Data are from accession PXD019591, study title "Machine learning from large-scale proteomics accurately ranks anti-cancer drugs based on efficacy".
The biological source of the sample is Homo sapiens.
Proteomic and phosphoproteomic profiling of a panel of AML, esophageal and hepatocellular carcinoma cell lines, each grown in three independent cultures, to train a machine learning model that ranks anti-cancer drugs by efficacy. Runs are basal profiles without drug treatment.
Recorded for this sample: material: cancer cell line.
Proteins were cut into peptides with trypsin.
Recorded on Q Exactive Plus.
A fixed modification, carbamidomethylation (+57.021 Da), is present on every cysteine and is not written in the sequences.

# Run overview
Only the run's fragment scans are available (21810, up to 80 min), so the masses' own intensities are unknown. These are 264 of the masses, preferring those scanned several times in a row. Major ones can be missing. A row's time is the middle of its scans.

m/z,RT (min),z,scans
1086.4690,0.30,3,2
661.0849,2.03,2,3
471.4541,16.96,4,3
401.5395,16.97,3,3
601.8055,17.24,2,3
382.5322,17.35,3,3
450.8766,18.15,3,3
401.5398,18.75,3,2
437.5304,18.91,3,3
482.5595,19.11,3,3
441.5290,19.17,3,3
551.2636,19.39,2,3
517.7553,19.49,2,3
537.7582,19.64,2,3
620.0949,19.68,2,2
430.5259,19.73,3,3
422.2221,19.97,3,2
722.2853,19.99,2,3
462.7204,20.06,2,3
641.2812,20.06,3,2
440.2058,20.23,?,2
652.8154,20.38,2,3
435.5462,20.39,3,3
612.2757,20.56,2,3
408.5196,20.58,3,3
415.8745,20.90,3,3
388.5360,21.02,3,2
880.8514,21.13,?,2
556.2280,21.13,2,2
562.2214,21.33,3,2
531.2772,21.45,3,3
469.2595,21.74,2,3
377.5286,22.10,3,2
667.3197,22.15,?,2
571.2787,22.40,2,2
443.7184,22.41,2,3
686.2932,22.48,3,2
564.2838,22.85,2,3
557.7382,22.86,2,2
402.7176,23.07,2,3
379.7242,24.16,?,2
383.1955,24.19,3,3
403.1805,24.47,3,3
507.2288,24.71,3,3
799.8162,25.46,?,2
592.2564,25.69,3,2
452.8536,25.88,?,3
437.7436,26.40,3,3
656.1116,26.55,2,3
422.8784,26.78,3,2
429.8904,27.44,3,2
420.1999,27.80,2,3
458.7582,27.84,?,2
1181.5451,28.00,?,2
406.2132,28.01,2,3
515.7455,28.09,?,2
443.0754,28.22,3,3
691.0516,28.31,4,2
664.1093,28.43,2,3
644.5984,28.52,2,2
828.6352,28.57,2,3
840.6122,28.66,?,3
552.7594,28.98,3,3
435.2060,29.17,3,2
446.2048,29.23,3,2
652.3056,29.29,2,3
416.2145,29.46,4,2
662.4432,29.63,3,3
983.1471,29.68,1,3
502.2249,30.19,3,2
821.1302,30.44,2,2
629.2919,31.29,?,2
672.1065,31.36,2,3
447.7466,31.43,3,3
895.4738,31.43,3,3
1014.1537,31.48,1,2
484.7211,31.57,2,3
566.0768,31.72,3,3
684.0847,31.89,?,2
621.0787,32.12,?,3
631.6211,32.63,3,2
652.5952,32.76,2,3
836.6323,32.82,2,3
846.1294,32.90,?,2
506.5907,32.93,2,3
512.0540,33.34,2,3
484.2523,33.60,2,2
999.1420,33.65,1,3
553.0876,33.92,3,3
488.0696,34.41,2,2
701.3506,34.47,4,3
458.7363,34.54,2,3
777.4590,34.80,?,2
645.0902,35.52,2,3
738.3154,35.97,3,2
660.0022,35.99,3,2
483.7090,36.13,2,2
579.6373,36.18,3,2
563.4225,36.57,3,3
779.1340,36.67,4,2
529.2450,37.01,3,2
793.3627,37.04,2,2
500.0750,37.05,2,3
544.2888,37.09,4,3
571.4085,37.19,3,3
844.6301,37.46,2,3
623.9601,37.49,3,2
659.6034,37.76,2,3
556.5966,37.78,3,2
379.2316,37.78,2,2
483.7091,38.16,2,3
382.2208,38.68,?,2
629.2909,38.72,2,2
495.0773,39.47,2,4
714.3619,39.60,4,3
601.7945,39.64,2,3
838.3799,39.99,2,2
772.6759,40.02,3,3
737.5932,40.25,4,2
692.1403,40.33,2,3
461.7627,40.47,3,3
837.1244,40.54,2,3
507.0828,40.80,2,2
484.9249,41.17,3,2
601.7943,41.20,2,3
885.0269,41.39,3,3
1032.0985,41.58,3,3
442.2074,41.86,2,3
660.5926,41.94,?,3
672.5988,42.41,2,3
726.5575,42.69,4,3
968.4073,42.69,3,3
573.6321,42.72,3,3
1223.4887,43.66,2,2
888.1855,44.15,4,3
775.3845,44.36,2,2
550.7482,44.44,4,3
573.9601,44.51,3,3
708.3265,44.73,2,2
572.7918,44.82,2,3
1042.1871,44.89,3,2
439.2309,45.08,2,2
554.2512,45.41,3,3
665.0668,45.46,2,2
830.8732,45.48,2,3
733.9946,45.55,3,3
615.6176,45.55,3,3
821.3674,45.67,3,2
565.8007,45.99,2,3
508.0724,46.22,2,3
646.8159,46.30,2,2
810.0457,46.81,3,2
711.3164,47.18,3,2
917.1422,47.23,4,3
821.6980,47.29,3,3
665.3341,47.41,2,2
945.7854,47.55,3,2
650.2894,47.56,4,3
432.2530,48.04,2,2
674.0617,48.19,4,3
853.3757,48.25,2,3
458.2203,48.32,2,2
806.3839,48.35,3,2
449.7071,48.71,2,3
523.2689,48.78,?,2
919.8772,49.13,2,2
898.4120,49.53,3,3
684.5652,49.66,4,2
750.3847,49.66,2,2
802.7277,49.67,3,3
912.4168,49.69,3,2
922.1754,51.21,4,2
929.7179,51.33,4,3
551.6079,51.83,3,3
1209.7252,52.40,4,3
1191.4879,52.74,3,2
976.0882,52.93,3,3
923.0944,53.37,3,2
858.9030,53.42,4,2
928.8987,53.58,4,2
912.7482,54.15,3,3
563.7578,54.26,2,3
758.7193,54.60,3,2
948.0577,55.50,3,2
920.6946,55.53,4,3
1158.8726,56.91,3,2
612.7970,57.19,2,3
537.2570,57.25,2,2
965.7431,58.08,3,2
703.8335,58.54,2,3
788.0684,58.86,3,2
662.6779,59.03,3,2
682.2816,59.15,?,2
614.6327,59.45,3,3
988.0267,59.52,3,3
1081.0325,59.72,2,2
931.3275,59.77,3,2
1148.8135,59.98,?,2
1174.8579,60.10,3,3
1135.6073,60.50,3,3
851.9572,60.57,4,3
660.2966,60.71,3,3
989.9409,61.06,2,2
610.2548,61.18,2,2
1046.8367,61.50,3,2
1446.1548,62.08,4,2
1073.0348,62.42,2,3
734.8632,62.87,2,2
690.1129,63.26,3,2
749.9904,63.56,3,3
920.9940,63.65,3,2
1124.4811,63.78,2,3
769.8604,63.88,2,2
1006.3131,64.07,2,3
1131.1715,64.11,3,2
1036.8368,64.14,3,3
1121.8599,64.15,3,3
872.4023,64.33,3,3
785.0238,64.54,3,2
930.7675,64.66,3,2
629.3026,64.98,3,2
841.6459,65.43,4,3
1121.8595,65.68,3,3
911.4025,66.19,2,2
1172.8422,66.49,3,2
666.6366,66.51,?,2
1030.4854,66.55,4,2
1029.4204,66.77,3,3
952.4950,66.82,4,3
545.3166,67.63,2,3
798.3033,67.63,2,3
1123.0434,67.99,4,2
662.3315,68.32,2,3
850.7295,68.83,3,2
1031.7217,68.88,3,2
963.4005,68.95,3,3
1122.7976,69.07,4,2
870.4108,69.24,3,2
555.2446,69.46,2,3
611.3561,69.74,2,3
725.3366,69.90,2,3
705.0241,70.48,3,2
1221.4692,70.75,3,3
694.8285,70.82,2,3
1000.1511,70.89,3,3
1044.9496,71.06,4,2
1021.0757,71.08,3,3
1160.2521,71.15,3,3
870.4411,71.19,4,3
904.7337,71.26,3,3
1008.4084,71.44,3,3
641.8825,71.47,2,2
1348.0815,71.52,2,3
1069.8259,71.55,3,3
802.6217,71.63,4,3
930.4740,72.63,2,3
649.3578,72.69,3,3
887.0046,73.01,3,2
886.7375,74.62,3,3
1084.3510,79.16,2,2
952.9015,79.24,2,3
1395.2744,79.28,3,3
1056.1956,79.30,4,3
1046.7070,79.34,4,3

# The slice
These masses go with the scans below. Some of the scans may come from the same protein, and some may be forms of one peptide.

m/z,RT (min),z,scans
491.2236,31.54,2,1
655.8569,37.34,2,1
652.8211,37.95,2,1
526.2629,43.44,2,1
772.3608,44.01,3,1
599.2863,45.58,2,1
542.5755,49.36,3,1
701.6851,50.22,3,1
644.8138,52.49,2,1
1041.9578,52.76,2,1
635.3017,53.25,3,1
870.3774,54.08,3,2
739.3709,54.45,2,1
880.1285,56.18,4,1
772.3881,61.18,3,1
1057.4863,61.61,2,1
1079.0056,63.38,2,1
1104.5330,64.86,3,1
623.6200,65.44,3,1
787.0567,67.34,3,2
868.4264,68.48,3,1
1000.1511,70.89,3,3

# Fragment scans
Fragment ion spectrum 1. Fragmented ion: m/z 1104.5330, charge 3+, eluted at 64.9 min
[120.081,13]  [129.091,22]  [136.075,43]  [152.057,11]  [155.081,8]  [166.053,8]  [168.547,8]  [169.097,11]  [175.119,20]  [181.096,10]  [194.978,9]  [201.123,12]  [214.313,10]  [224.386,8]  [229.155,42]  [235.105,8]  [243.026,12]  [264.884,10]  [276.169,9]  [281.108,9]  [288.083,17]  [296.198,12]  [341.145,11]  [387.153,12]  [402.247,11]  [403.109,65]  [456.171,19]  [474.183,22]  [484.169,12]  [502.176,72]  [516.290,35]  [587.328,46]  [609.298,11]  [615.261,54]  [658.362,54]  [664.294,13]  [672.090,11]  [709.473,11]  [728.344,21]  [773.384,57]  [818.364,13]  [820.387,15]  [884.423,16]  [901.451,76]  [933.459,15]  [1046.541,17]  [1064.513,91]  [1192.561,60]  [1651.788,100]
First choice: DGDDVIIIGVFKGESDPAYQQYQDAANNLR - very high
Marked peaks:
[120.081,13](imm. F)  [129.091,22](unassigned)  [136.075,43](imm. Y)  [152.057,11](unassigned)  [155.081,8](unassigned)  [166.053,8](unassigned)  [168.547,8](unassigned)  [169.097,11](internal PA)  [175.119,20](y1)  [181.096,10](unassigned)  [194.978,9](unassigned)  [201.123,12](unassigned)  [214.313,10](unassigned)  [224.386,8](unassigned)  [229.155,42](unassigned)  [235.105,8](unassigned)  [243.026,12](unassigned)  [264.884,10](unassigned)  [276.169,9](internal FK)  [281.108,9](unassigned)  [288.083,17](b3)  [296.198,12](unassigned)  [341.145,11](unassigned)  [387.153,12](internal GDDV)  [402.247,11](y3)  [403.109,65](b4)  [456.171,19](unassigned)  [474.183,22](a5)  [484.169,12](b5-H2O)  [502.176,72](b5)  [516.290,35](y4)  [587.328,46](y5)  [609.298,11](unassigned)  [615.261,54](b6)  [658.362,54](y6)  [664.294,13](unassigned)  [672.090,11](unassigned)  [709.473,11](unassigned)  [728.344,21](b7)  [773.384,57](y7)  [818.364,13](unassigned)  [820.387,15](unassigned)  [884.423,16](y8-NH3)  [901.451,76](y8)  [933.459,15](unassigned)  [1046.541,17](unassigned)  [1064.513,91](y9)  [1192.561,60](y10)  [1651.788,100](y14)

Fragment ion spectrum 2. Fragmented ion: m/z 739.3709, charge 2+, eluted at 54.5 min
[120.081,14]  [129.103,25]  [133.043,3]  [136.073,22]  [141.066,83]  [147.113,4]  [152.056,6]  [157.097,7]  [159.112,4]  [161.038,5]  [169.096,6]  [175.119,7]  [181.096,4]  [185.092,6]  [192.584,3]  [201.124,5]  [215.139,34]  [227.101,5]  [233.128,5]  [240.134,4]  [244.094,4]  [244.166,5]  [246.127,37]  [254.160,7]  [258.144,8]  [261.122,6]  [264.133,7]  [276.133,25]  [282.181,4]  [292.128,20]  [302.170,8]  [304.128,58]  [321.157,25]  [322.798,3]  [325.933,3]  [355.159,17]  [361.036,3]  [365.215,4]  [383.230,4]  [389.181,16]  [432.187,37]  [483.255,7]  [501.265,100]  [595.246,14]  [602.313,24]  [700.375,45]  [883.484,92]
First choice: [+43.0058]-PYQYPALTPEQK - high
Marked peaks:
[120.081,14](unassigned)  [129.103,25](y1-H2O)  [133.043,3](unassigned)  [136.073,22](imm. Y)  [141.066,83](b1)  [147.113,4](y1)  [152.056,6](unassigned)  [157.097,7](unassigned)  [159.112,4](unassigned)  [161.038,5](unassigned)  [169.096,6](internal PA)  [175.119,7](unassigned)  [181.096,4](unassigned)  [185.092,6](unassigned)  [192.584,3](unassigned)  [201.124,5](unassigned)  [215.139,34](internal LT)  [227.101,5](internal PE)  [233.128,5](internal YP-CO)  [240.134,4](unassigned)  [244.094,4](unassigned)  [244.166,5](unassigned)  [246.127,37](unassigned)  [254.160,7](unassigned)  [258.144,8](y2-NH3)  [261.122,6](internal YP)  [264.133,7](internal YQ-CO)  [276.133,25](a2)  [282.181,4](internal PAL)  [292.128,20](internal YQ)  [302.170,8](unassigned)  [304.128,58](b2)  [321.157,25](unassigned)  [322.798,3](unassigned)  [325.933,3](unassigned)  [355.159,17](internal PEQ)  [361.036,3](unassigned)  [365.215,4](unassigned)  [383.230,4](internal PALT)  [389.181,16](internal QYP)  [432.187,37](b3)  [483.255,7](y4-H2O)  [501.265,100](y4)  [595.246,14](b4)  [602.313,24](y5)  [700.375,45](unassigned)  [883.484,92](y8)

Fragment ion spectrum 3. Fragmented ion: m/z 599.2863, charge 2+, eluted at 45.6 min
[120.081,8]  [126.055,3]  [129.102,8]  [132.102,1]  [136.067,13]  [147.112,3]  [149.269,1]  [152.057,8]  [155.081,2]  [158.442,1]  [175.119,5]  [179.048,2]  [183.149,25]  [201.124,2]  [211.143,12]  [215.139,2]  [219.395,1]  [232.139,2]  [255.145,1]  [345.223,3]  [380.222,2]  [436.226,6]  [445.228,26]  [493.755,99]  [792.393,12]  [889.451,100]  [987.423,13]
First choice: LPPGS[+79.9663]YASLGR - low / LPPGSYAS[+79.9663]LGR - low
Marked peaks (top candidate):
[120.081,8](unassigned)  [126.055,3](unassigned)  [129.102,8](unassigned)  [132.102,1](unassigned)  [136.067,13](unassigned)  [147.112,3](unassigned)  [149.269,1](unassigned)  [152.057,8](unassigned)  [155.081,2](internal PG)  [158.442,1](unassigned)  [175.119,5](y1)  [179.048,2](unassigned)  [183.149,25](a2)  [201.124,2](internal SL)  [211.143,12](b2)  [215.139,2](unassigned)  [219.395,1](unassigned)  [232.139,2](y2)  [255.145,1](unassigned)  [345.223,3](y3)  [380.222,2](unassigned)  [436.226,6](unassigned)  [445.228,26](y9-H3PO4²⁺)  [493.755,99](y10-H3PO4²⁺)  [792.393,12](y8-H3PO4)  [889.451,100](y9-H3PO4)  [987.423,13](y9)

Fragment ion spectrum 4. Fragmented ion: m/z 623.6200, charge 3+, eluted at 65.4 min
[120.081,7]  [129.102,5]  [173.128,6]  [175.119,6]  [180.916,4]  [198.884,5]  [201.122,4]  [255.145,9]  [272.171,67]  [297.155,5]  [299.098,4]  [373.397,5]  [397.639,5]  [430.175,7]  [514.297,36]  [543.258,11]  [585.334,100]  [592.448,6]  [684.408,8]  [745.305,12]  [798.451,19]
First choice: SLS[+79.9663]CLSDLDGGVALEPR - moderate / S[+79.9663]LSCLSDLDGGVALEPR - very low / SLSCLS[+79.9663]DLDGGVALEPR - very low
Marked peaks (top candidate):
[120.081,7](unassigned)  [129.102,5](unassigned)  [173.128,6](a2)  [175.119,6](y1)  [180.916,4](unassigned)  [198.884,5](unassigned)  [201.122,4](b2)  [255.145,9](y2-NH3)  [272.171,67](y2)  [297.155,5](unassigned)  [299.098,4](unassigned)  [373.397,5](unassigned)  [397.639,5](unassigned)  [430.175,7](b4-H3PO4)  [514.297,36](y4)  [543.258,11](b5-H3PO4)  [585.334,100](y5)  [592.448,6](unassigned)  [684.408,8](y6)  [745.305,12](b7-H3PO4)  [798.451,19](y8)

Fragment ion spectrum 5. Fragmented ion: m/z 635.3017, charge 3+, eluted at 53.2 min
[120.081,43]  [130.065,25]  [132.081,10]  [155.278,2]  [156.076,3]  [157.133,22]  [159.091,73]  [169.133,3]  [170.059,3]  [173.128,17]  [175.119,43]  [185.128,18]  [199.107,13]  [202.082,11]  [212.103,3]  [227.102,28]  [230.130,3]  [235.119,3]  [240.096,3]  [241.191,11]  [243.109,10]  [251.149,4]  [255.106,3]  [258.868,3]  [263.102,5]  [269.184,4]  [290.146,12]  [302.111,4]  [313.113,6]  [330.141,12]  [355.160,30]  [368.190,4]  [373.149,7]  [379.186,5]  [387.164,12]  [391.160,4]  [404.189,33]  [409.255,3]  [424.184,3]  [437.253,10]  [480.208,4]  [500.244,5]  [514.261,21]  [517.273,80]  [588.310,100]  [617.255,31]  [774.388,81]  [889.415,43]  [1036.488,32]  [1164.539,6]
First choice: LASNQPEQFDWAINDR - very high
Marked peaks:
[120.081,43](imm. F)  [130.065,25](unassigned)  [132.081,10](unassigned)  [155.278,2](unassigned)  [156.076,3](unassigned)  [157.133,22](a2)  [159.091,73](imm. W)  [169.133,3](unassigned)  [170.059,3](unassigned)  [173.128,17](unassigned)  [175.119,43](y1)  [185.128,18](b2)  [199.107,13](internal PE-CO)  [202.082,11](internal SN)  [212.103,3](unassigned)  [227.102,28](internal PE)  [230.130,3](unassigned)  [235.119,3](unassigned)  [240.096,3](unassigned)  [241.191,11](unassigned)  [243.109,10](internal NQ)  [251.149,4](unassigned)  [255.106,3](unassigned)  [258.868,3](unassigned)  [263.102,5](internal FD)  [269.184,4](unassigned)  [290.146,12](y2)  [302.111,4](internal DW)  [313.113,6](unassigned)  [330.141,12](internal SNQ)  [355.160,30](internal QPE)  [368.190,4](b4-H2O)  [373.149,7](internal DWA)  [379.186,5](y6-NH3²⁺)  [387.164,12](y3-NH3)  [391.160,4](internal QFD)  [404.189,33](y3)  [409.255,3](unassigned)  [424.184,3](unassigned)  [437.253,10](unassigned)  [480.208,4](unassigned)  [500.244,5](y4-NH3)  [514.261,21](b5)  [517.273,80](y4)  [588.310,100](y5)  [617.255,31](internal PEQFD)  [774.388,81](y6)  [889.415,43](y7)  [1036.488,32](y8)  [1164.539,6](y9)

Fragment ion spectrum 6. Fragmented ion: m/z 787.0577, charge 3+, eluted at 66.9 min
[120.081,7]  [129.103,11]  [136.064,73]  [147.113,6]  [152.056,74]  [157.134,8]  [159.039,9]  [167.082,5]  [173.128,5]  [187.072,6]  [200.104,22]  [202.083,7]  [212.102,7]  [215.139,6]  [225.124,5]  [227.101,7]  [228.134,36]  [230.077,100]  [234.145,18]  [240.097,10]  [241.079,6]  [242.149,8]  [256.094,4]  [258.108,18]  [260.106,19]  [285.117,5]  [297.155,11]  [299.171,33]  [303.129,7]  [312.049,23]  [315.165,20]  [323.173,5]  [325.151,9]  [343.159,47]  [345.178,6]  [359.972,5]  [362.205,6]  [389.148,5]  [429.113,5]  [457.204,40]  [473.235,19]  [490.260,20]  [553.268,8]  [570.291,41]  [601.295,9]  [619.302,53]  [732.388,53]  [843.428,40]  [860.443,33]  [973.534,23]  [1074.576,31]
First choice: [+43.0058]-DALNLAQMQEQTLQLEQQSK - high
Marked peaks:
[120.081,7](unassigned)  [129.103,11](y1-H2O)  [136.064,73](unassigned)  [147.113,6](y1)  [152.056,74](unassigned)  [157.134,8](unassigned)  [159.039,9](b1)  [167.082,5](unassigned)  [173.128,5](unassigned)  [187.072,6](unassigned)  [200.104,22](internal AQ)  [202.083,7](a2)  [212.102,7](unassigned)  [215.139,6](internal TL)  [225.124,5](unassigned)  [227.101,7](unassigned)  [228.134,36](internal LN)  [230.077,100](b2)  [234.145,18](y2)  [240.097,10](internal QE-H2O)  [241.079,6](unassigned)  [242.149,8](internal LQ)  [256.094,4](unassigned)  [258.108,18](internal QE)  [260.106,19](internal QM)  [285.117,5](unassigned)  [297.155,11](unassigned)  [299.171,33](internal ALN)  [303.129,7](unassigned)  [312.049,23](unassigned)  [315.165,20](a3)  [323.173,5](unassigned)  [325.151,9](b3-H2O)  [343.159,47](b3)  [345.178,6](y3-NH3)  [359.972,5](unassigned)  [362.205,6](y3)  [389.148,5](internal MQE)  [429.113,5](unassigned)  [457.204,40](b4)  [473.235,19](y4-NH3)  [490.260,20](y4)  [553.268,8](b5-NH3)  [570.291,41](b5)  [601.295,9](y5-H2O)  [619.302,53](y5)  [732.388,53](y6)  [843.428,40](y7-NH3)  [860.443,33](y7)  [973.534,23](y8)  [1074.576,31](y9)

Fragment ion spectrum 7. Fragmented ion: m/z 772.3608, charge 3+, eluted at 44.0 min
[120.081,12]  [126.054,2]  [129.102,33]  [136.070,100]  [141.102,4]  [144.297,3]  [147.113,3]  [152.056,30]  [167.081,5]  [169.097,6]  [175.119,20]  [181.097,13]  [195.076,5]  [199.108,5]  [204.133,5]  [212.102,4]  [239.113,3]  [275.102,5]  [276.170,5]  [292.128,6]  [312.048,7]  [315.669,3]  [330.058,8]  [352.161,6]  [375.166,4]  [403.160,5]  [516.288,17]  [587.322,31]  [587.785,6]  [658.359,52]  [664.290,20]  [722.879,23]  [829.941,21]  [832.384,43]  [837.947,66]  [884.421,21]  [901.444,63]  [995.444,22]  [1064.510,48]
Relative to scan 1, the neutral mass is about 996.52 Da lighter. Shared peaks include scan 1's y1, y4, y5, y6, y8 and y9.
First choice: FKGESDPAYQQYQDAANNLR - very high
Marked peaks:
[120.081,12](imm. F)  [126.054,2](unassigned)  [129.102,33](unassigned)  [136.070,100](unassigned)  [141.102,4](internal PA-CO)  [144.297,3](unassigned)  [147.113,3](unassigned)  [152.056,30](unassigned)  [167.081,5](unassigned)  [169.097,6](internal PA)  [175.119,20](y1)  [181.097,13](unassigned)  [195.076,5](unassigned)  [199.108,5](unassigned)  [204.133,5](unassigned)  [212.102,4](unassigned)  [239.113,3](unassigned)  [275.102,5](unassigned)  [276.170,5](b2)  [292.128,6](internal YQ)  [312.048,7](unassigned)  [315.669,3](unassigned)  [330.058,8](unassigned)  [352.161,6](unassigned)  [375.166,4](unassigned)  [403.160,5](unassigned)  [516.288,17](y4)  [587.322,31](y5)  [587.785,6](y10-H2O²⁺)  [658.359,52](y6)  [664.290,20](b6)  [722.879,23](unassigned)  [829.941,21](unassigned)  [832.384,43](b8)  [837.947,66](unassigned)  [884.421,21](y8-NH3)  [901.444,63](y8)  [995.444,22](b9)  [1064.510,48](y9)

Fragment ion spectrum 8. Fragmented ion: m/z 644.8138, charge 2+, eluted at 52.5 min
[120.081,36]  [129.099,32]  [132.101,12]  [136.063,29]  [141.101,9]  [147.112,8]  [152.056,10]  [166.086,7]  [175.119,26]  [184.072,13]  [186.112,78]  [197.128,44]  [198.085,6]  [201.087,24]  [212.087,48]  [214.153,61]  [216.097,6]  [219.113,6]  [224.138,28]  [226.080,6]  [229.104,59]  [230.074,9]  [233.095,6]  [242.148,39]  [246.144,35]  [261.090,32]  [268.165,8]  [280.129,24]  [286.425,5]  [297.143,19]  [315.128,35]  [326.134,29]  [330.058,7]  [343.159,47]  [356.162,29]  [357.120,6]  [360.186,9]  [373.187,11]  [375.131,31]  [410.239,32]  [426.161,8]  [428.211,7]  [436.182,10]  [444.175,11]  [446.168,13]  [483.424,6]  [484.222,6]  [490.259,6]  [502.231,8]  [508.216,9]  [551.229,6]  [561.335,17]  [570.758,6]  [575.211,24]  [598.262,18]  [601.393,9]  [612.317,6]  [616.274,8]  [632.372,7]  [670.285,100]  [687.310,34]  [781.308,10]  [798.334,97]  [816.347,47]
First choice: QIMENAEINNI - very high
Marked peaks:
[120.081,36](unassigned)  [129.099,32](unassigned)  [132.101,12](y1)  [136.063,29](unassigned)  [141.101,9](unassigned)  [147.112,8](unassigned)  [152.056,10](unassigned)  [166.086,7](unassigned)  [175.119,26](unassigned)  [184.072,13](unassigned)  [186.112,78](unassigned)  [197.128,44](unassigned)  [198.085,6](unassigned)  [201.087,24](internal AE)  [212.087,48](unassigned)  [214.153,61](a2)  [216.097,6](unassigned)  [219.113,6](unassigned)  [224.138,28](b2-H2O)  [226.080,6](unassigned)  [229.104,59](unassigned)  [230.074,9](unassigned)  [233.095,6](internal ME-CO)  [242.148,39](b2)  [246.144,35](y2)  [261.090,32](internal ME)  [268.165,8](unassigned)  [280.129,24](unassigned)  [286.425,5](unassigned)  [297.143,19](unassigned)  [315.128,35](internal ENA)  [326.134,29](unassigned)  [330.058,7](unassigned)  [343.159,47](y3-NH3)  [356.162,29](b3-NH3)  [357.120,6](internal MEN-H2O)  [360.186,9](y3)  [373.187,11](b3)  [375.131,31](internal MEN)  [410.239,32](unassigned)  [426.161,8](unassigned)  [428.211,7](internal NAEI)  [436.182,10](unassigned)  [444.175,11](unassigned)  [446.168,13](internal MENA)  [483.424,6](unassigned)  [484.222,6](b4-H2O)  [490.259,6](unassigned)  [502.231,8](b4)  [508.216,9](unassigned)  [551.229,6](unassigned)  [561.335,17](unassigned)  [570.758,6](unassigned)  [575.211,24](unassigned)  [598.262,18](b5-H2O)  [601.393,9](unassigned)  [612.317,6](unassigned)  [616.274,8](b5)  [632.372,7](unassigned)  [670.285,100](b6-NH3)  [687.310,34](b6)  [781.308,10](unassigned)  [798.334,97](b7-H2O)  [816.347,47](b7)

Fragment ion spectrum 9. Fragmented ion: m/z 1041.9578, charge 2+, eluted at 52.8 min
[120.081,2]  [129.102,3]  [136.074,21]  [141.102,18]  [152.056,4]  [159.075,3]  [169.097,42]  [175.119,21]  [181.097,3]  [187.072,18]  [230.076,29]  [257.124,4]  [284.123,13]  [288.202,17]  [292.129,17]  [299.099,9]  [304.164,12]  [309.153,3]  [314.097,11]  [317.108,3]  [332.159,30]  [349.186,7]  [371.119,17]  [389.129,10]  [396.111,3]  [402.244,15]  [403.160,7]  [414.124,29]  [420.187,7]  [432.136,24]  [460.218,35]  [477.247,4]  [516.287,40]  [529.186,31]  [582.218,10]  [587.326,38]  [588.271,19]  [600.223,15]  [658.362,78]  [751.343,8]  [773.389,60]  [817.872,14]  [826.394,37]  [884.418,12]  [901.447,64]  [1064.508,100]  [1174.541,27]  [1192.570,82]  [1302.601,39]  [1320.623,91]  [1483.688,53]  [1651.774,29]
Against scan 7, this peptide measures about 232.16 Da lighter. The peaks in common include scan 7's y1, y4, y5, y6, y8 and y9. Moved by the same mass: scan 7's b6 to 432.136 (b4 here), b8 to 600.223 (b6 here).
First choice: [+43.0058]-GESDPAYQQYQDAANNLR - moderate
Marked peaks:
[120.081,2](unassigned)  [129.102,3](unassigned)  [136.074,21](imm. Y)  [141.102,18](internal PA-CO)  [152.056,4](unassigned)  [159.075,3](internal DA-CO)  [169.097,42](internal PA)  [175.119,21](y1)  [181.097,3](unassigned)  [187.072,18](internal DA)  [230.076,29](b2)  [257.124,4](internal QQ)  [284.123,13](internal DPA)  [288.202,17](y2)  [292.129,17](internal YQ)  [299.099,9](b3-H2O)  [304.164,12](unassigned)  [309.153,3](unassigned)  [314.097,11](unassigned)  [317.108,3](b3)  [332.159,30](internal PAY)  [349.186,7](unassigned)  [371.119,17](unassigned)  [389.129,10](unassigned)  [396.111,3](unassigned)  [402.244,15](y3)  [403.160,7](unassigned)  [414.124,29](b4-H2O)  [420.187,7](internal YQQ)  [432.136,24](b4)  [460.218,35](internal PAYQ)  [477.247,4](unassigned)  [516.287,40](y4)  [529.186,31](b5)  [582.218,10](b6-H2O)  [587.326,38](y5)  [588.271,19](y10-NH3²⁺)  [600.223,15](b6)  [658.362,78](y6)  [751.343,8](internal PAYQQY)  [773.389,60](y7)  [817.872,14](y14-NH3²⁺)  [826.394,37](y14²⁺)  [884.418,12](y8-NH3)  [901.447,64](y8)  [1064.508,100](y9)  [1174.541,27](unassigned)  [1192.570,82](y10)  [1302.601,39](unassigned)  [1320.623,91](y11)  [1483.688,53](y12)  [1651.774,29](y14)

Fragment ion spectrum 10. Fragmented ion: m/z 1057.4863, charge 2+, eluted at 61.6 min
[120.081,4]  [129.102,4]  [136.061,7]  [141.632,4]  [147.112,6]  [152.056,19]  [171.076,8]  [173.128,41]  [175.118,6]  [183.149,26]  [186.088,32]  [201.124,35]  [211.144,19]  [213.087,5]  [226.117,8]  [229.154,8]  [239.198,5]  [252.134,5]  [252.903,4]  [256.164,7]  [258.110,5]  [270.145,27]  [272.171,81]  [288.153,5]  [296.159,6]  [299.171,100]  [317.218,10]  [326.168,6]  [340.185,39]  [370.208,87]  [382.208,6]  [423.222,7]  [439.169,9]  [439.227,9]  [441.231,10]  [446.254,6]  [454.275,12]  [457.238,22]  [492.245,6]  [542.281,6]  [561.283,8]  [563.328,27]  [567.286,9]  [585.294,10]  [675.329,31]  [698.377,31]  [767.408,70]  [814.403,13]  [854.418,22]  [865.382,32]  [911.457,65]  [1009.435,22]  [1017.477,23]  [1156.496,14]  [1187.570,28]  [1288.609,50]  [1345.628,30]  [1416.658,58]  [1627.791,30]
First choice: SLSTPLETEFGSPSELS[+79.9663]PR - very high
Marked peaks:
[120.081,4](imm. F)  [129.102,4](unassigned)  [136.061,7](unassigned)  [141.632,4](unassigned)  [147.112,6](unassigned)  [152.056,19](unassigned)  [171.076,8](unassigned)  [173.128,41](a2)  [175.118,6](y1)  [183.149,26](internal PL-CO)  [186.088,32](unassigned)  [201.124,35](b2)  [211.144,19](internal PL)  [213.087,5](unassigned)  [226.117,8](unassigned)  [229.154,8](unassigned)  [239.198,5](unassigned)  [252.134,5](unassigned)  [252.903,4](unassigned)  [256.164,7](unassigned)  [258.110,5](unassigned)  [270.145,27](b3-H2O)  [272.171,81](y2)  [288.153,5](b3)  [296.159,6](unassigned)  [299.171,100](unassigned)  [317.218,10](unassigned)  [326.168,6](unassigned)  [340.185,39](internal PLE)  [370.208,87](unassigned)  [382.208,6](unassigned)  [423.222,7](unassigned)  [439.169,9](y3)  [439.227,9](unassigned)  [441.231,10](internal TPLE)  [446.254,6](unassigned)  [454.275,12](y4-H3PO4)  [457.238,22](unassigned)  [492.245,6](unassigned)  [542.281,6](unassigned)  [561.283,8](unassigned)  [563.328,27](unassigned)  [567.286,9](unassigned)  [585.294,10](unassigned)  [675.329,31](unassigned)  [698.377,31](unassigned)  [767.408,70](y7-H3PO4)  [814.403,13](y15-H3PO4²⁺)  [854.418,22](unassigned)  [865.382,32](y7)  [911.457,65](y9-H3PO4)  [1009.435,22](y9)  [1017.477,23](unassigned)  [1156.496,14](y10)  [1187.570,28](y11-H3PO4)  [1288.609,50](y12-H3PO4)  [1345.628,30](unassigned)  [1416.658,58](unassigned)  [1627.791,30](y15-H3PO4)

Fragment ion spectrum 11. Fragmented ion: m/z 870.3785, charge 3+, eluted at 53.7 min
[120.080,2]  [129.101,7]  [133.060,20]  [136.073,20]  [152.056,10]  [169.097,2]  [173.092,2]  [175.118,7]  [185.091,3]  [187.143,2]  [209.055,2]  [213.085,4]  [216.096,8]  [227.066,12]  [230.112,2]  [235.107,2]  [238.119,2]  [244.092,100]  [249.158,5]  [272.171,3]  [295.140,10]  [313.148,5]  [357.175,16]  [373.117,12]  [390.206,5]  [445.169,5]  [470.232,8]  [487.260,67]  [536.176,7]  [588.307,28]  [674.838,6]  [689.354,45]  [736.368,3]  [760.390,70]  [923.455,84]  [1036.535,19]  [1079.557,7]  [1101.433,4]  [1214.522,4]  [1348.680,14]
First choice: DQLPDCYSTT[+79.9663]PGGTLYATTPGGTR - low / DQLPDCYS[+79.9663]TTPGGTLYATTPGGTR - very low / DQLPDCY[+79.9663]STTPGGTLYATTPGGTR - very low / DQLPDCYST[+79.9663]TPGGTLYATTPGGTR - very low
Marked peaks (top candidate):
[120.080,2](unassigned)  [129.101,7](unassigned)  [133.060,20](unassigned)  [136.073,20](unassigned)  [152.056,10](unassigned)  [169.097,2](unassigned)  [173.092,2](internal AT)  [175.118,7](y1)  [185.091,3](internal PD-CO)  [187.143,2](unassigned)  [209.055,2](unassigned)  [213.085,4](internal PD)  [216.096,8](a2)  [227.066,12](b2-NH3)  [230.112,2](unassigned)  [235.107,2](internal YA)  [238.119,2](unassigned)  [244.092,100](b2)  [249.158,5](unassigned)  [272.171,3](unassigned)  [295.140,10](unassigned)  [313.148,5](internal PGGT)  [357.175,16](b3)  [373.117,12](internal PDC)  [390.206,5](y4)  [445.169,5](unassigned)  [470.232,8](y5-NH3)  [487.260,67](y5)  [536.176,7](internal PDCY)  [588.307,28](y6)  [674.838,6](y14²⁺)  [689.354,45](y7)  [736.368,3](unassigned)  [760.390,70](y8)  [923.455,84](y9)  [1036.535,19](y10)  [1079.557,7](unassigned)  [1101.433,4](unassigned)  [1214.522,4](unassigned)  [1348.680,14](y14)

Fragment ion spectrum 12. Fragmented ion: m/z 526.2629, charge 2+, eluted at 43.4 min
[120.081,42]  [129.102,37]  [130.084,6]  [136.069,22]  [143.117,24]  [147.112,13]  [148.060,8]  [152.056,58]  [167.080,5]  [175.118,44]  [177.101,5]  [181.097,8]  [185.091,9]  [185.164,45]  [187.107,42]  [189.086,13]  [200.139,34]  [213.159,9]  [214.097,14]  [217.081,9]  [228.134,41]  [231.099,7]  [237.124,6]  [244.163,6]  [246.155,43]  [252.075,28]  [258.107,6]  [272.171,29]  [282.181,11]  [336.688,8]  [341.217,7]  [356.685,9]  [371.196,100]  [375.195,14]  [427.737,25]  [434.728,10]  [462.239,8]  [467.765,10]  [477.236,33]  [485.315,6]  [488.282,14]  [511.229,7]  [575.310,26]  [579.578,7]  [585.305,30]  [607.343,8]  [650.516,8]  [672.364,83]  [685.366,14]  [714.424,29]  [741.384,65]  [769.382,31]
First choice: VLS[+79.9663]PSLEAR - very high
Marked peaks:
[120.081,42](unassigned)  [129.102,37](unassigned)  [130.084,6](unassigned)  [136.069,22](unassigned)  [143.117,24](unassigned)  [147.112,13](unassigned)  [148.060,8](unassigned)  [152.056,58](unassigned)  [167.080,5](internal PS-H2O)  [175.118,44](y1)  [177.101,5](unassigned)  [181.097,8](unassigned)  [185.091,9](internal PS)  [185.164,45](a2)  [187.107,42](unassigned)  [189.086,13](unassigned)  [200.139,34](unassigned)  [213.159,9](b2)  [214.097,14](unassigned)  [217.081,9](unassigned)  [228.134,41](unassigned)  [231.099,7](unassigned)  [237.124,6](unassigned)  [244.163,6](unassigned)  [246.155,43](y2)  [252.075,28](unassigned)  [258.107,6](unassigned)  [272.171,29](unassigned)  [282.181,11](b3-H3PO4)  [336.688,8](y6²⁺)  [341.217,7](unassigned)  [356.685,9](unassigned)  [371.196,100](y7-H3PO4²⁺)  [375.195,14](y3)  [427.737,25](y8-H3PO4²⁺)  [434.728,10](unassigned)  [462.239,8](unassigned)  [467.765,10](unassigned)  [477.236,33](unassigned)  [485.315,6](unassigned)  [488.282,14](y4)  [511.229,7](unassigned)  [575.310,26](y5)  [579.578,7](unassigned)  [585.305,30](unassigned)  [607.343,8](unassigned)  [650.516,8](unassigned)  [672.364,83](y6)  [685.366,14](unassigned)  [714.424,29](unassigned)  [741.384,65](y7-H3PO4)  [769.382,31](unassigned)

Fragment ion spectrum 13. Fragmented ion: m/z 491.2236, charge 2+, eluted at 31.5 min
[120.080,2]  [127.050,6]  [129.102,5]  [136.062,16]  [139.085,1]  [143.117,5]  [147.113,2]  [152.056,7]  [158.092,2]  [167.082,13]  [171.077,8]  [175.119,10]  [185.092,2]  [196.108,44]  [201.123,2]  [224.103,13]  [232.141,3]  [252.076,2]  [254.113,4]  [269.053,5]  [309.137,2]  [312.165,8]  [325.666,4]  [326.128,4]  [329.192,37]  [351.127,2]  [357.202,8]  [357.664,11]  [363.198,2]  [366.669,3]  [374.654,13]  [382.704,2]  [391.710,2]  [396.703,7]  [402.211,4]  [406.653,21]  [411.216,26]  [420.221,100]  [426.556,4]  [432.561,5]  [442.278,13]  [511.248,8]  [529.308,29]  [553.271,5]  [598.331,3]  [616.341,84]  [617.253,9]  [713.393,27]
First choice: TS[+79.9663]PSSLPGR - high
Marked peaks:
[120.080,2](unassigned)  [127.050,6](unassigned)  [129.102,5](unassigned)  [136.062,16](unassigned)  [139.085,1](unassigned)  [143.117,5](unassigned)  [147.113,2](unassigned)  [152.056,7](unassigned)  [158.092,2](y1-NH3)  [167.082,13](internal PS-H2O)  [171.077,8](b2-H3PO4)  [175.119,10](y1)  [185.092,2](internal PS)  [196.108,44](unassigned)  [201.123,2](internal SL)  [224.103,13](unassigned)  [232.141,3](y2)  [252.076,2](unassigned)  [254.113,4](unassigned)  [269.053,5](b2)  [309.137,2](unassigned)  [312.165,8](y3-NH3)  [325.666,4](unassigned)  [326.128,4](unassigned)  [329.192,37](y3)  [351.127,2](unassigned)  [357.202,8](y7²⁺)  [357.664,11](unassigned)  [363.198,2](unassigned)  [366.669,3](unassigned)  [374.654,13](unassigned)  [382.704,2](unassigned)  [391.710,2](y8-H3PO4²⁺)  [396.703,7](unassigned)  [402.211,4](unassigned)  [406.653,21](unassigned)  [411.216,26](unassigned)  [420.221,100](unassigned)  [426.556,4](unassigned)  [432.561,5](unassigned)  [442.278,13](y4)  [511.248,8](unassigned)  [529.308,29](y5)  [553.271,5](unassigned)  [598.331,3](y6-H2O)  [616.341,84](y6)  [617.253,9](unassigned)  [713.393,27](y7)

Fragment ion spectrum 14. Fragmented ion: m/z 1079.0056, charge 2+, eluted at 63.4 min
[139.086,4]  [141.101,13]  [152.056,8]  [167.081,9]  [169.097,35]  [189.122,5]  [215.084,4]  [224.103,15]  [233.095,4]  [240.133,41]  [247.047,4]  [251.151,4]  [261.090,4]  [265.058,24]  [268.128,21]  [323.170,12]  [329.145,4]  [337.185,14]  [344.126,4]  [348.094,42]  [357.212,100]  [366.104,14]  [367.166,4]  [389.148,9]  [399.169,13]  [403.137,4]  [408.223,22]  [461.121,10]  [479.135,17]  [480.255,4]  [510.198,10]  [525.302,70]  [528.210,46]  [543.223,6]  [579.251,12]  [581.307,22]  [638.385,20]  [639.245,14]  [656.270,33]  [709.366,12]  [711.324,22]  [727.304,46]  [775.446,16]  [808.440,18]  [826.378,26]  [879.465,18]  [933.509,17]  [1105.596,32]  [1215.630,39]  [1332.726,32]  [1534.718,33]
First choice: S[+79.9663]PTMEQAVQTASAHLPAPAAV - very high
Marked peaks:
[139.086,4](unassigned)  [141.101,13](internal PA-CO)  [152.056,8](unassigned)  [167.081,9](b2-H3PO4)  [169.097,35](internal PA)  [189.122,5](y2)  [215.084,4](internal TM-H2O)  [224.103,15](unassigned)  [233.095,4](internal TM)  [240.133,41](internal APA)  [247.047,4](b2-H2O)  [251.151,4](internal HL)  [261.090,4](internal ME)  [265.058,24](b2)  [268.128,21](b3-H3PO4)  [323.170,12](unassigned)  [329.145,4](internal EQA)  [337.185,14](internal PAPA)  [344.126,4](unassigned)  [348.094,42](b3-H2O)  [357.212,100](y4)  [366.104,14](b3)  [367.166,4](unassigned)  [389.148,9](internal MEQ)  [399.169,13](b4-H3PO4)  [403.137,4](unassigned)  [408.223,22](internal PAPAA)  [461.121,10](unassigned)  [479.135,17](b4-H2O)  [480.255,4](unassigned)  [510.198,10](unassigned)  [525.302,70](y6)  [528.210,46](b5-H3PO4)  [543.223,6](unassigned)  [579.251,12](unassigned)  [581.307,22](unassigned)  [638.385,20](y7)  [639.245,14](unassigned)  [656.270,33](b6-H3PO4)  [709.366,12](unassigned)  [711.324,22](b14-H3PO4²⁺)  [727.304,46](b7-H3PO4)  [775.446,16](y8)  [808.440,18](unassigned)  [826.378,26](b8-H3PO4)  [879.465,18](unassigned)  [933.509,17](y10)  [1105.596,32](y12)  [1215.630,39](unassigned)  [1332.726,32](y14)  [1534.718,33](b15-H3PO4)

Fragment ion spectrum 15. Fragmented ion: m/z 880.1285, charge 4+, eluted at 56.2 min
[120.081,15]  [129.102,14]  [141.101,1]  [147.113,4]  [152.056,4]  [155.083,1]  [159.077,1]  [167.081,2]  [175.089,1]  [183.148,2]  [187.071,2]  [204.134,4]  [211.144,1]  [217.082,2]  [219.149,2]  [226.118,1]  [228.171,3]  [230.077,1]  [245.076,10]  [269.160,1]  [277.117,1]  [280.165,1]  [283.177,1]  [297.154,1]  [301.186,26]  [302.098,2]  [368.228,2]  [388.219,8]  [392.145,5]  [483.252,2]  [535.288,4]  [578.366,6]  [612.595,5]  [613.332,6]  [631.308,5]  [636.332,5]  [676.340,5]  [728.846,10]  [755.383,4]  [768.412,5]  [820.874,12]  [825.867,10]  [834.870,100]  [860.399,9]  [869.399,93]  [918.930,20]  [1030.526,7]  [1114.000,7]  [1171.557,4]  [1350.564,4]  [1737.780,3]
First choice: VKAS[+79.9663]PITNDGEDEFVPS[+79.9663]DGLDKDEYTFSPGK - very high
Marked peaks:
[120.081,15](imm. F)  [129.102,14](y1-H2O)  [141.101,1](b3-H2O²⁺)  [147.113,4](y1)  [152.056,4](unassigned)  [155.083,1](internal PG)  [159.077,1](internal GE-CO)  [167.081,2](unassigned)  [175.089,1](unassigned)  [183.148,2](unassigned)  [187.071,2](internal GE)  [204.134,4](y2)  [211.144,1](b2-NH3)  [217.082,2](internal ED-CO)  [219.149,2](unassigned)  [226.118,1](unassigned)  [228.171,3](b2)  [230.077,1](internal ND)  [245.076,10](internal ED)  [269.160,1](unassigned)  [277.117,1](internal EF)  [280.165,1](unassigned)  [283.177,1](y3-H2O)  [297.154,1](unassigned)  [301.186,26](y3)  [302.098,2](internal DGE)  [368.228,2](b4-H3PO4)  [388.219,8](y4)  [392.145,5](internal DEF)  [483.252,2](b10-H3PO4²⁺)  [535.288,4](y5)  [578.366,6](b6-H3PO4)  [612.595,5](y16³⁺)  [613.332,6](unassigned)  [631.308,5](unassigned)  [636.332,5](y6)  [676.340,5](b6)  [728.846,10](y13²⁺)  [755.383,4](unassigned)  [768.412,5](unassigned)  [820.874,12](y15-H3PO4²⁺)  [825.867,10](unassigned)  [834.870,100](unassigned)  [860.399,9](unassigned)  [869.399,93](y16-H3PO4²⁺)  [918.930,20](y17-H3PO4²⁺)  [1030.526,7](unassigned)  [1114.000,7](unassigned)  [1171.557,4](y10)  [1350.564,4](unassigned)  [1737.780,3](y16-H3PO4)

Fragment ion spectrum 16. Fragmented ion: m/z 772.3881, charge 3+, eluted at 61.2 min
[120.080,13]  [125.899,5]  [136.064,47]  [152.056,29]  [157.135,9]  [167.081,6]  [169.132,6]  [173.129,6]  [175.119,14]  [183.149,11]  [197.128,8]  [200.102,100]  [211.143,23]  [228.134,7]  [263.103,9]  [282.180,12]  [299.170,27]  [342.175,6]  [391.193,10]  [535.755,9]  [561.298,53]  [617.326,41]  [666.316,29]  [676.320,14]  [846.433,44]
First choice: unassigned

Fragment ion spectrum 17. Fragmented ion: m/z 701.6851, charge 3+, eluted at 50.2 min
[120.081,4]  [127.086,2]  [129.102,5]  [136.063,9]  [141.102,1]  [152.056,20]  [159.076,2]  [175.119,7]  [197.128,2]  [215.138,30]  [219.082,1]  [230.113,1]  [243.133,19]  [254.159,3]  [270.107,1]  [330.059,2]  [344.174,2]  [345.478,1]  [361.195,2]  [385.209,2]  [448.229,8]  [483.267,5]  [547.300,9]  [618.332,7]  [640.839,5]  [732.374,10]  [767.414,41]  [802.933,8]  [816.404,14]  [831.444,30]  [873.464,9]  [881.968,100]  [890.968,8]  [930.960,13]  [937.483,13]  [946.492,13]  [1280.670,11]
First choice: LETGAPRPPAT[+79.9663]VTNAVSWR - moderate / LETGAPRPPATVT[+79.9663]NAVSWR - very low
Marked peaks (top candidate):
[120.081,4](unassigned)  [127.086,2](unassigned)  [129.102,5](unassigned)  [136.063,9](unassigned)  [141.102,1](unassigned)  [152.056,20](unassigned)  [159.076,2](internal TG)  [175.119,7](y1)  [197.128,2](unassigned)  [215.138,30](a2)  [219.082,1](unassigned)  [230.113,1](internal TGA)  [243.133,19](b2)  [254.159,3](internal PR)  [270.107,1](unassigned)  [330.059,2](unassigned)  [344.174,2](y2-NH3)  [345.478,1](unassigned)  [361.195,2](y2)  [385.209,2](unassigned)  [448.229,8](y3)  [483.267,5](unassigned)  [547.300,9](y4)  [618.332,7](y5)  [640.839,5](y12-H3PO4²⁺)  [732.374,10](y6)  [767.414,41](y14-H3PO4²⁺)  [802.933,8](y15-H3PO4²⁺)  [816.404,14](y14²⁺)  [831.444,30](y16-H3PO4²⁺)  [873.464,9](unassigned)  [881.968,100](y17-H3PO4²⁺)  [890.968,8](unassigned)  [930.960,13](y17²⁺)  [937.483,13](unassigned)  [946.492,13](y18-H3PO4²⁺)  [1280.670,11](y12-H3PO4)

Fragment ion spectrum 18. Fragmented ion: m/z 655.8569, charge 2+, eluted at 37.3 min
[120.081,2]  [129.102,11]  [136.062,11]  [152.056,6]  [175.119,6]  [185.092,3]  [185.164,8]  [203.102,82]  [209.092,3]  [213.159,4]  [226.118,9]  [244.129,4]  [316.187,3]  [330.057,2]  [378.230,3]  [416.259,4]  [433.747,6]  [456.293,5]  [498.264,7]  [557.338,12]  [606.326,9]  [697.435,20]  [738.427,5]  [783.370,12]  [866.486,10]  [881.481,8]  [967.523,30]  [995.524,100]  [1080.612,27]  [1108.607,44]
First choice: VLSRPNAQELPS - very high
Marked peaks:
[120.081,2](unassigned)  [129.102,11](unassigned)  [136.062,11](unassigned)  [152.056,6](unassigned)  [175.119,6](unassigned)  [185.092,3](y2-H2O)  [185.164,8](a2)  [203.102,82](y2)  [209.092,3](unassigned)  [213.159,4](b2)  [226.118,9](unassigned)  [244.129,4](unassigned)  [316.187,3](y3)  [330.057,2](unassigned)  [378.230,3](unassigned)  [416.259,4](unassigned)  [433.747,6](b8²⁺)  [456.293,5](b4)  [498.264,7](b9²⁺)  [557.338,12](unassigned)  [606.326,9](y11²⁺)  [697.435,20](unassigned)  [738.427,5](b7)  [783.370,12](unassigned)  [866.486,10](b8)  [881.481,8](unassigned)  [967.523,30](unassigned)  [995.524,100](b9)  [1080.612,27](a10)  [1108.607,44](b10)

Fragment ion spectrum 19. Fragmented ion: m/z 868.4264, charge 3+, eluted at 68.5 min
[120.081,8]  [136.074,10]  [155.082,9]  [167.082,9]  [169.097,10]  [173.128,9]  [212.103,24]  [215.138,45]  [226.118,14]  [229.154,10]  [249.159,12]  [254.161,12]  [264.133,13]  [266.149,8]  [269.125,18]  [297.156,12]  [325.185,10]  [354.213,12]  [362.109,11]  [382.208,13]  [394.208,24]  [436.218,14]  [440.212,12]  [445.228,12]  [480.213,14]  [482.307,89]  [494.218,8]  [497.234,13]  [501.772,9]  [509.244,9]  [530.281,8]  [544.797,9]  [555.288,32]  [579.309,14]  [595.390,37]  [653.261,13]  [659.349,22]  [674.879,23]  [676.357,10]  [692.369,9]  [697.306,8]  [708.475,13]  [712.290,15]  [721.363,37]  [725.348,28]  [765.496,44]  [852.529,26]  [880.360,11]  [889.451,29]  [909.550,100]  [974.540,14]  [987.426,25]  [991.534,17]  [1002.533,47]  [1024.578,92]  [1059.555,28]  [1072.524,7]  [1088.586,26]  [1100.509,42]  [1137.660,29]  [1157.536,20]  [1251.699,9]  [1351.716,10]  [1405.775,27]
First choice: unassigned

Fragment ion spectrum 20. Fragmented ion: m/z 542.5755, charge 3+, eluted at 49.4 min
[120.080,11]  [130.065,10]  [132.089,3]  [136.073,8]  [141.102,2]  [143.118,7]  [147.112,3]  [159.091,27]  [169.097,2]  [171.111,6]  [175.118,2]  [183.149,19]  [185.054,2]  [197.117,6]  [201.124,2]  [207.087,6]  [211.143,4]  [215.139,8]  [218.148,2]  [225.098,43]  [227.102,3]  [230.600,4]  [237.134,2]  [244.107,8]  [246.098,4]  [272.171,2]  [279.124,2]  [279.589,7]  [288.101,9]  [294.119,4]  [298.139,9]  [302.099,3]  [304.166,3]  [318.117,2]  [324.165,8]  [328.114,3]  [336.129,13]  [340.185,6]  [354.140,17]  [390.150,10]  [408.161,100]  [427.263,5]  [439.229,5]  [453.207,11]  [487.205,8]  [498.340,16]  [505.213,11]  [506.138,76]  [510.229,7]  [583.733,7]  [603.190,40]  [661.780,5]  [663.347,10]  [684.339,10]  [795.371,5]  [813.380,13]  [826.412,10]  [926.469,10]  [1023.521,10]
First choice: HSS[+79.9663]NPPLESHVGWV - moderate / HS[+79.9663]SNPPLESHVGWV - very low
Marked peaks (top candidate):
[120.080,11](unassigned)  [130.065,10](unassigned)  [132.089,3](unassigned)  [136.073,8](unassigned)  [141.102,2](unassigned)  [143.118,7](unassigned)  [147.112,3](unassigned)  [159.091,27](imm. W)  [169.097,2](unassigned)  [171.111,6](unassigned)  [175.118,2](unassigned)  [183.149,19](internal PL-CO)  [185.054,2](unassigned)  [197.117,6](unassigned)  [201.124,2](unassigned)  [207.087,6](b2-H2O)  [211.143,4](internal PL)  [215.139,8](unassigned)  [218.148,2](unassigned)  [225.098,43](b2)  [227.102,3](unassigned)  [230.600,4](unassigned)  [237.134,2](internal HV)  [244.107,8](internal GW)  [246.098,4](unassigned)  [272.171,2](unassigned)  [279.124,2](unassigned)  [279.589,7](unassigned)  [288.101,9](unassigned)  [294.119,4](b3-H3PO4)  [298.139,9](unassigned)  [302.099,3](b5²⁺)  [304.166,3](y2)  [318.117,2](unassigned)  [324.165,8](internal SHV)  [328.114,3](unassigned)  [336.129,13](internal ESH-H2O)  [340.185,6](internal PLE)  [354.140,17](internal ESH)  [390.150,10](unassigned)  [408.161,100](b4-H3PO4)  [427.263,5](unassigned)  [439.229,5](unassigned)  [453.207,11](internal ESHV)  [487.205,8](unassigned)  [498.340,16](unassigned)  [505.213,11](b5-H3PO4)  [506.138,76](b4)  [510.229,7](unassigned)  [583.733,7](b10²⁺)  [603.190,40](b5)  [661.780,5](b12²⁺)  [663.347,10](internal PLESHV)  [684.339,10](y6)  [795.371,5](y7-H2O)  [813.380,13](y7)  [826.412,10](unassigned)  [926.469,10](y8)  [1023.521,10](y9)

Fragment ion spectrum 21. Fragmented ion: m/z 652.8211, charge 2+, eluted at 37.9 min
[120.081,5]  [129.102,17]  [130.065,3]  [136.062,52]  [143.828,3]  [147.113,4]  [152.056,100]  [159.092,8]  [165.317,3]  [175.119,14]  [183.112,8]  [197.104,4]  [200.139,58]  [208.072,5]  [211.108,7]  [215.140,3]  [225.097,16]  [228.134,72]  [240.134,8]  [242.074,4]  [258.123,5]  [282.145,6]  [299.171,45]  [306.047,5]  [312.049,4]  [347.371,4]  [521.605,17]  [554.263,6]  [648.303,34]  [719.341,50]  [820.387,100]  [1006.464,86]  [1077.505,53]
First choice: NLAWTAGNSNTR - very high
Marked peaks:
[120.081,5](unassigned)  [129.102,17](unassigned)  [130.065,3](unassigned)  [136.062,52](unassigned)  [143.828,3](unassigned)  [147.113,4](unassigned)  [152.056,100](unassigned)  [159.092,8](imm. W)  [165.317,3](unassigned)  [175.119,14](y1)  [183.112,8](unassigned)  [197.104,4](unassigned)  [200.139,58](a2)  [208.072,5](unassigned)  [211.108,7](b2-NH3)  [215.140,3](unassigned)  [225.097,16](unassigned)  [228.134,72](b2)  [240.134,8](unassigned)  [242.074,4](unassigned)  [258.123,5](internal AW)  [282.145,6](b3-NH3)  [299.171,45](b3)  [306.047,5](unassigned)  [312.049,4](unassigned)  [347.371,4](unassigned)  [521.605,17](unassigned)  [554.263,6](unassigned)  [648.303,34](y6)  [719.341,50](y7)  [820.387,100](y8)  [1006.464,86](y9)  [1077.505,53](y10)

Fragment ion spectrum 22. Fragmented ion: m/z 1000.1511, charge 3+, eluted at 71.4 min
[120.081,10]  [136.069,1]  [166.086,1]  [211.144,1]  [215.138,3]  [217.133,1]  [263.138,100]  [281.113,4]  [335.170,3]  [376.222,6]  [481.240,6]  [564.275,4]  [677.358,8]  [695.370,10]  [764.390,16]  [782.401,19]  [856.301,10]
First choice: VYHLSYLHN[+0.9840]CET[+79.9663]RRGQILLWSGSK - low / VYHLSYLHNCET[+79.9663]RRGQ[+0.9840]ILLWSGSK - very low
Marked peaks (top candidate):
[120.081,10](unassigned)  [136.069,1](unassigned)  [166.086,1](unassigned)  [211.144,1](unassigned)  [215.138,3](unassigned)  [217.133,1](unassigned)  [263.138,100](b2)  [281.113,4](unassigned)  [335.170,3](unassigned)  [376.222,6](unassigned)  [481.240,6](unassigned)  [564.275,4](y5)  [677.358,8](y6)  [695.370,10](unassigned)  [764.390,16](unassigned)  [782.401,19](y13-H2O²⁺)  [856.301,10](unassigned)

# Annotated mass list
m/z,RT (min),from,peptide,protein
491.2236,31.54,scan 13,TS[+79.9663]PSSLPGR,TMEM201
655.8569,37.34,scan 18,VLSRPNAQELPS,PHB2
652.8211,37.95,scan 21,NLAWTAGNSNTR,VDAC1
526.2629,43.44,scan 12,VLS[+79.9663]PSLEAR,ATAD3A (or a close relative)
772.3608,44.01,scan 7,FKGESDPAYQQYQDAANNLR,PDIA4
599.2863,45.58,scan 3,LPPGS[+79.9663]YASLGR (site uncertain),CLASP1
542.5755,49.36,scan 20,HSS[+79.9663]NPPLESHVGWV (site uncertain),LARP1
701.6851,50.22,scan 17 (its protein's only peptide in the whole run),LETGAPRPPAT[+79.9663]VTNAVSWR (site uncertain),AP1M1 (rests on one peptide)
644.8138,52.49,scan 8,QIMENAEINNI,TOP2B (or a close relative)
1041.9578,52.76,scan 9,[+43.0058]-GESDPAYQQYQDAANNLR (uncertain),"PDIA4, if the peptide is right"
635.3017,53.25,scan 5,LASNQPEQFDWAINDR,ATAD3A
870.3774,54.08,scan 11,DQLPDCYSTT[+79.9663]PGGTLYATTPGGTR (site uncertain),EIF4EBP3
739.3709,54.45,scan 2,[+43.0058]-PYQYPALTPEQK,ALDOA
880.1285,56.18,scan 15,VKAS[+79.9663]PITNDGEDEFVPS[+79.9663]DGLDKDEYTFSPGK,TOP2B
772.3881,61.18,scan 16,unlabelled,-
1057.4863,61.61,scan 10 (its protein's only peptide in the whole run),SLSTPLETEFGSPSELS[+79.9663]PR,WRAP53 (rests on one peptide)
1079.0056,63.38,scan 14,S[+79.9663]PTMEQAVQTASAHLPAPAAV,LSM14A
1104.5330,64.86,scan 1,DGDDVIIIGVFKGESDPAYQQYQDAANNLR,PDIA4
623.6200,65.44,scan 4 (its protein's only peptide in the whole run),SLS[+79.9663]CLSDLDGGVALEPR (site uncertain),PPP1R3D (rests on one peptide)
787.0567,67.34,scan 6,[+43.0058]-DALNLAQMQEQTLQLEQQSK,ATAD3A (or a close relative)
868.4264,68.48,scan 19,unlabelled,-
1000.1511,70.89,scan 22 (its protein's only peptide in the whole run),VYHLSYLHN[+0.9840]CET[+79.9663]RRGQILLWSGSK (only a guess),"PDE6A, if the peptide is right (rests on one peptide)"

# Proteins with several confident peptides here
- Scans 1 and 7: 2 peptides of Protein disulfide-isomerase A4 (PDIA4, P13667). These scans cover residues 302-331 of its 645 residues. Scan 9 may belong here too.
- Scans 5, 6 and 12: 3 peptides of ATPase family AAA domain-containing protein 3A (ATAD3A, Q9NVI7). These scans cover residues 73-92, 319-327 and 451-466 of its 586 residues. 2 of the peptides could also come from a close relative.
- Scans 8 and 15: 2 peptides of DNA topoisomerase 2-beta (TOP2B, Q02880). These scans cover residues 521-531 and 1397-1427 of its 1626 residues. 1 of the peptides could also come from a close relative.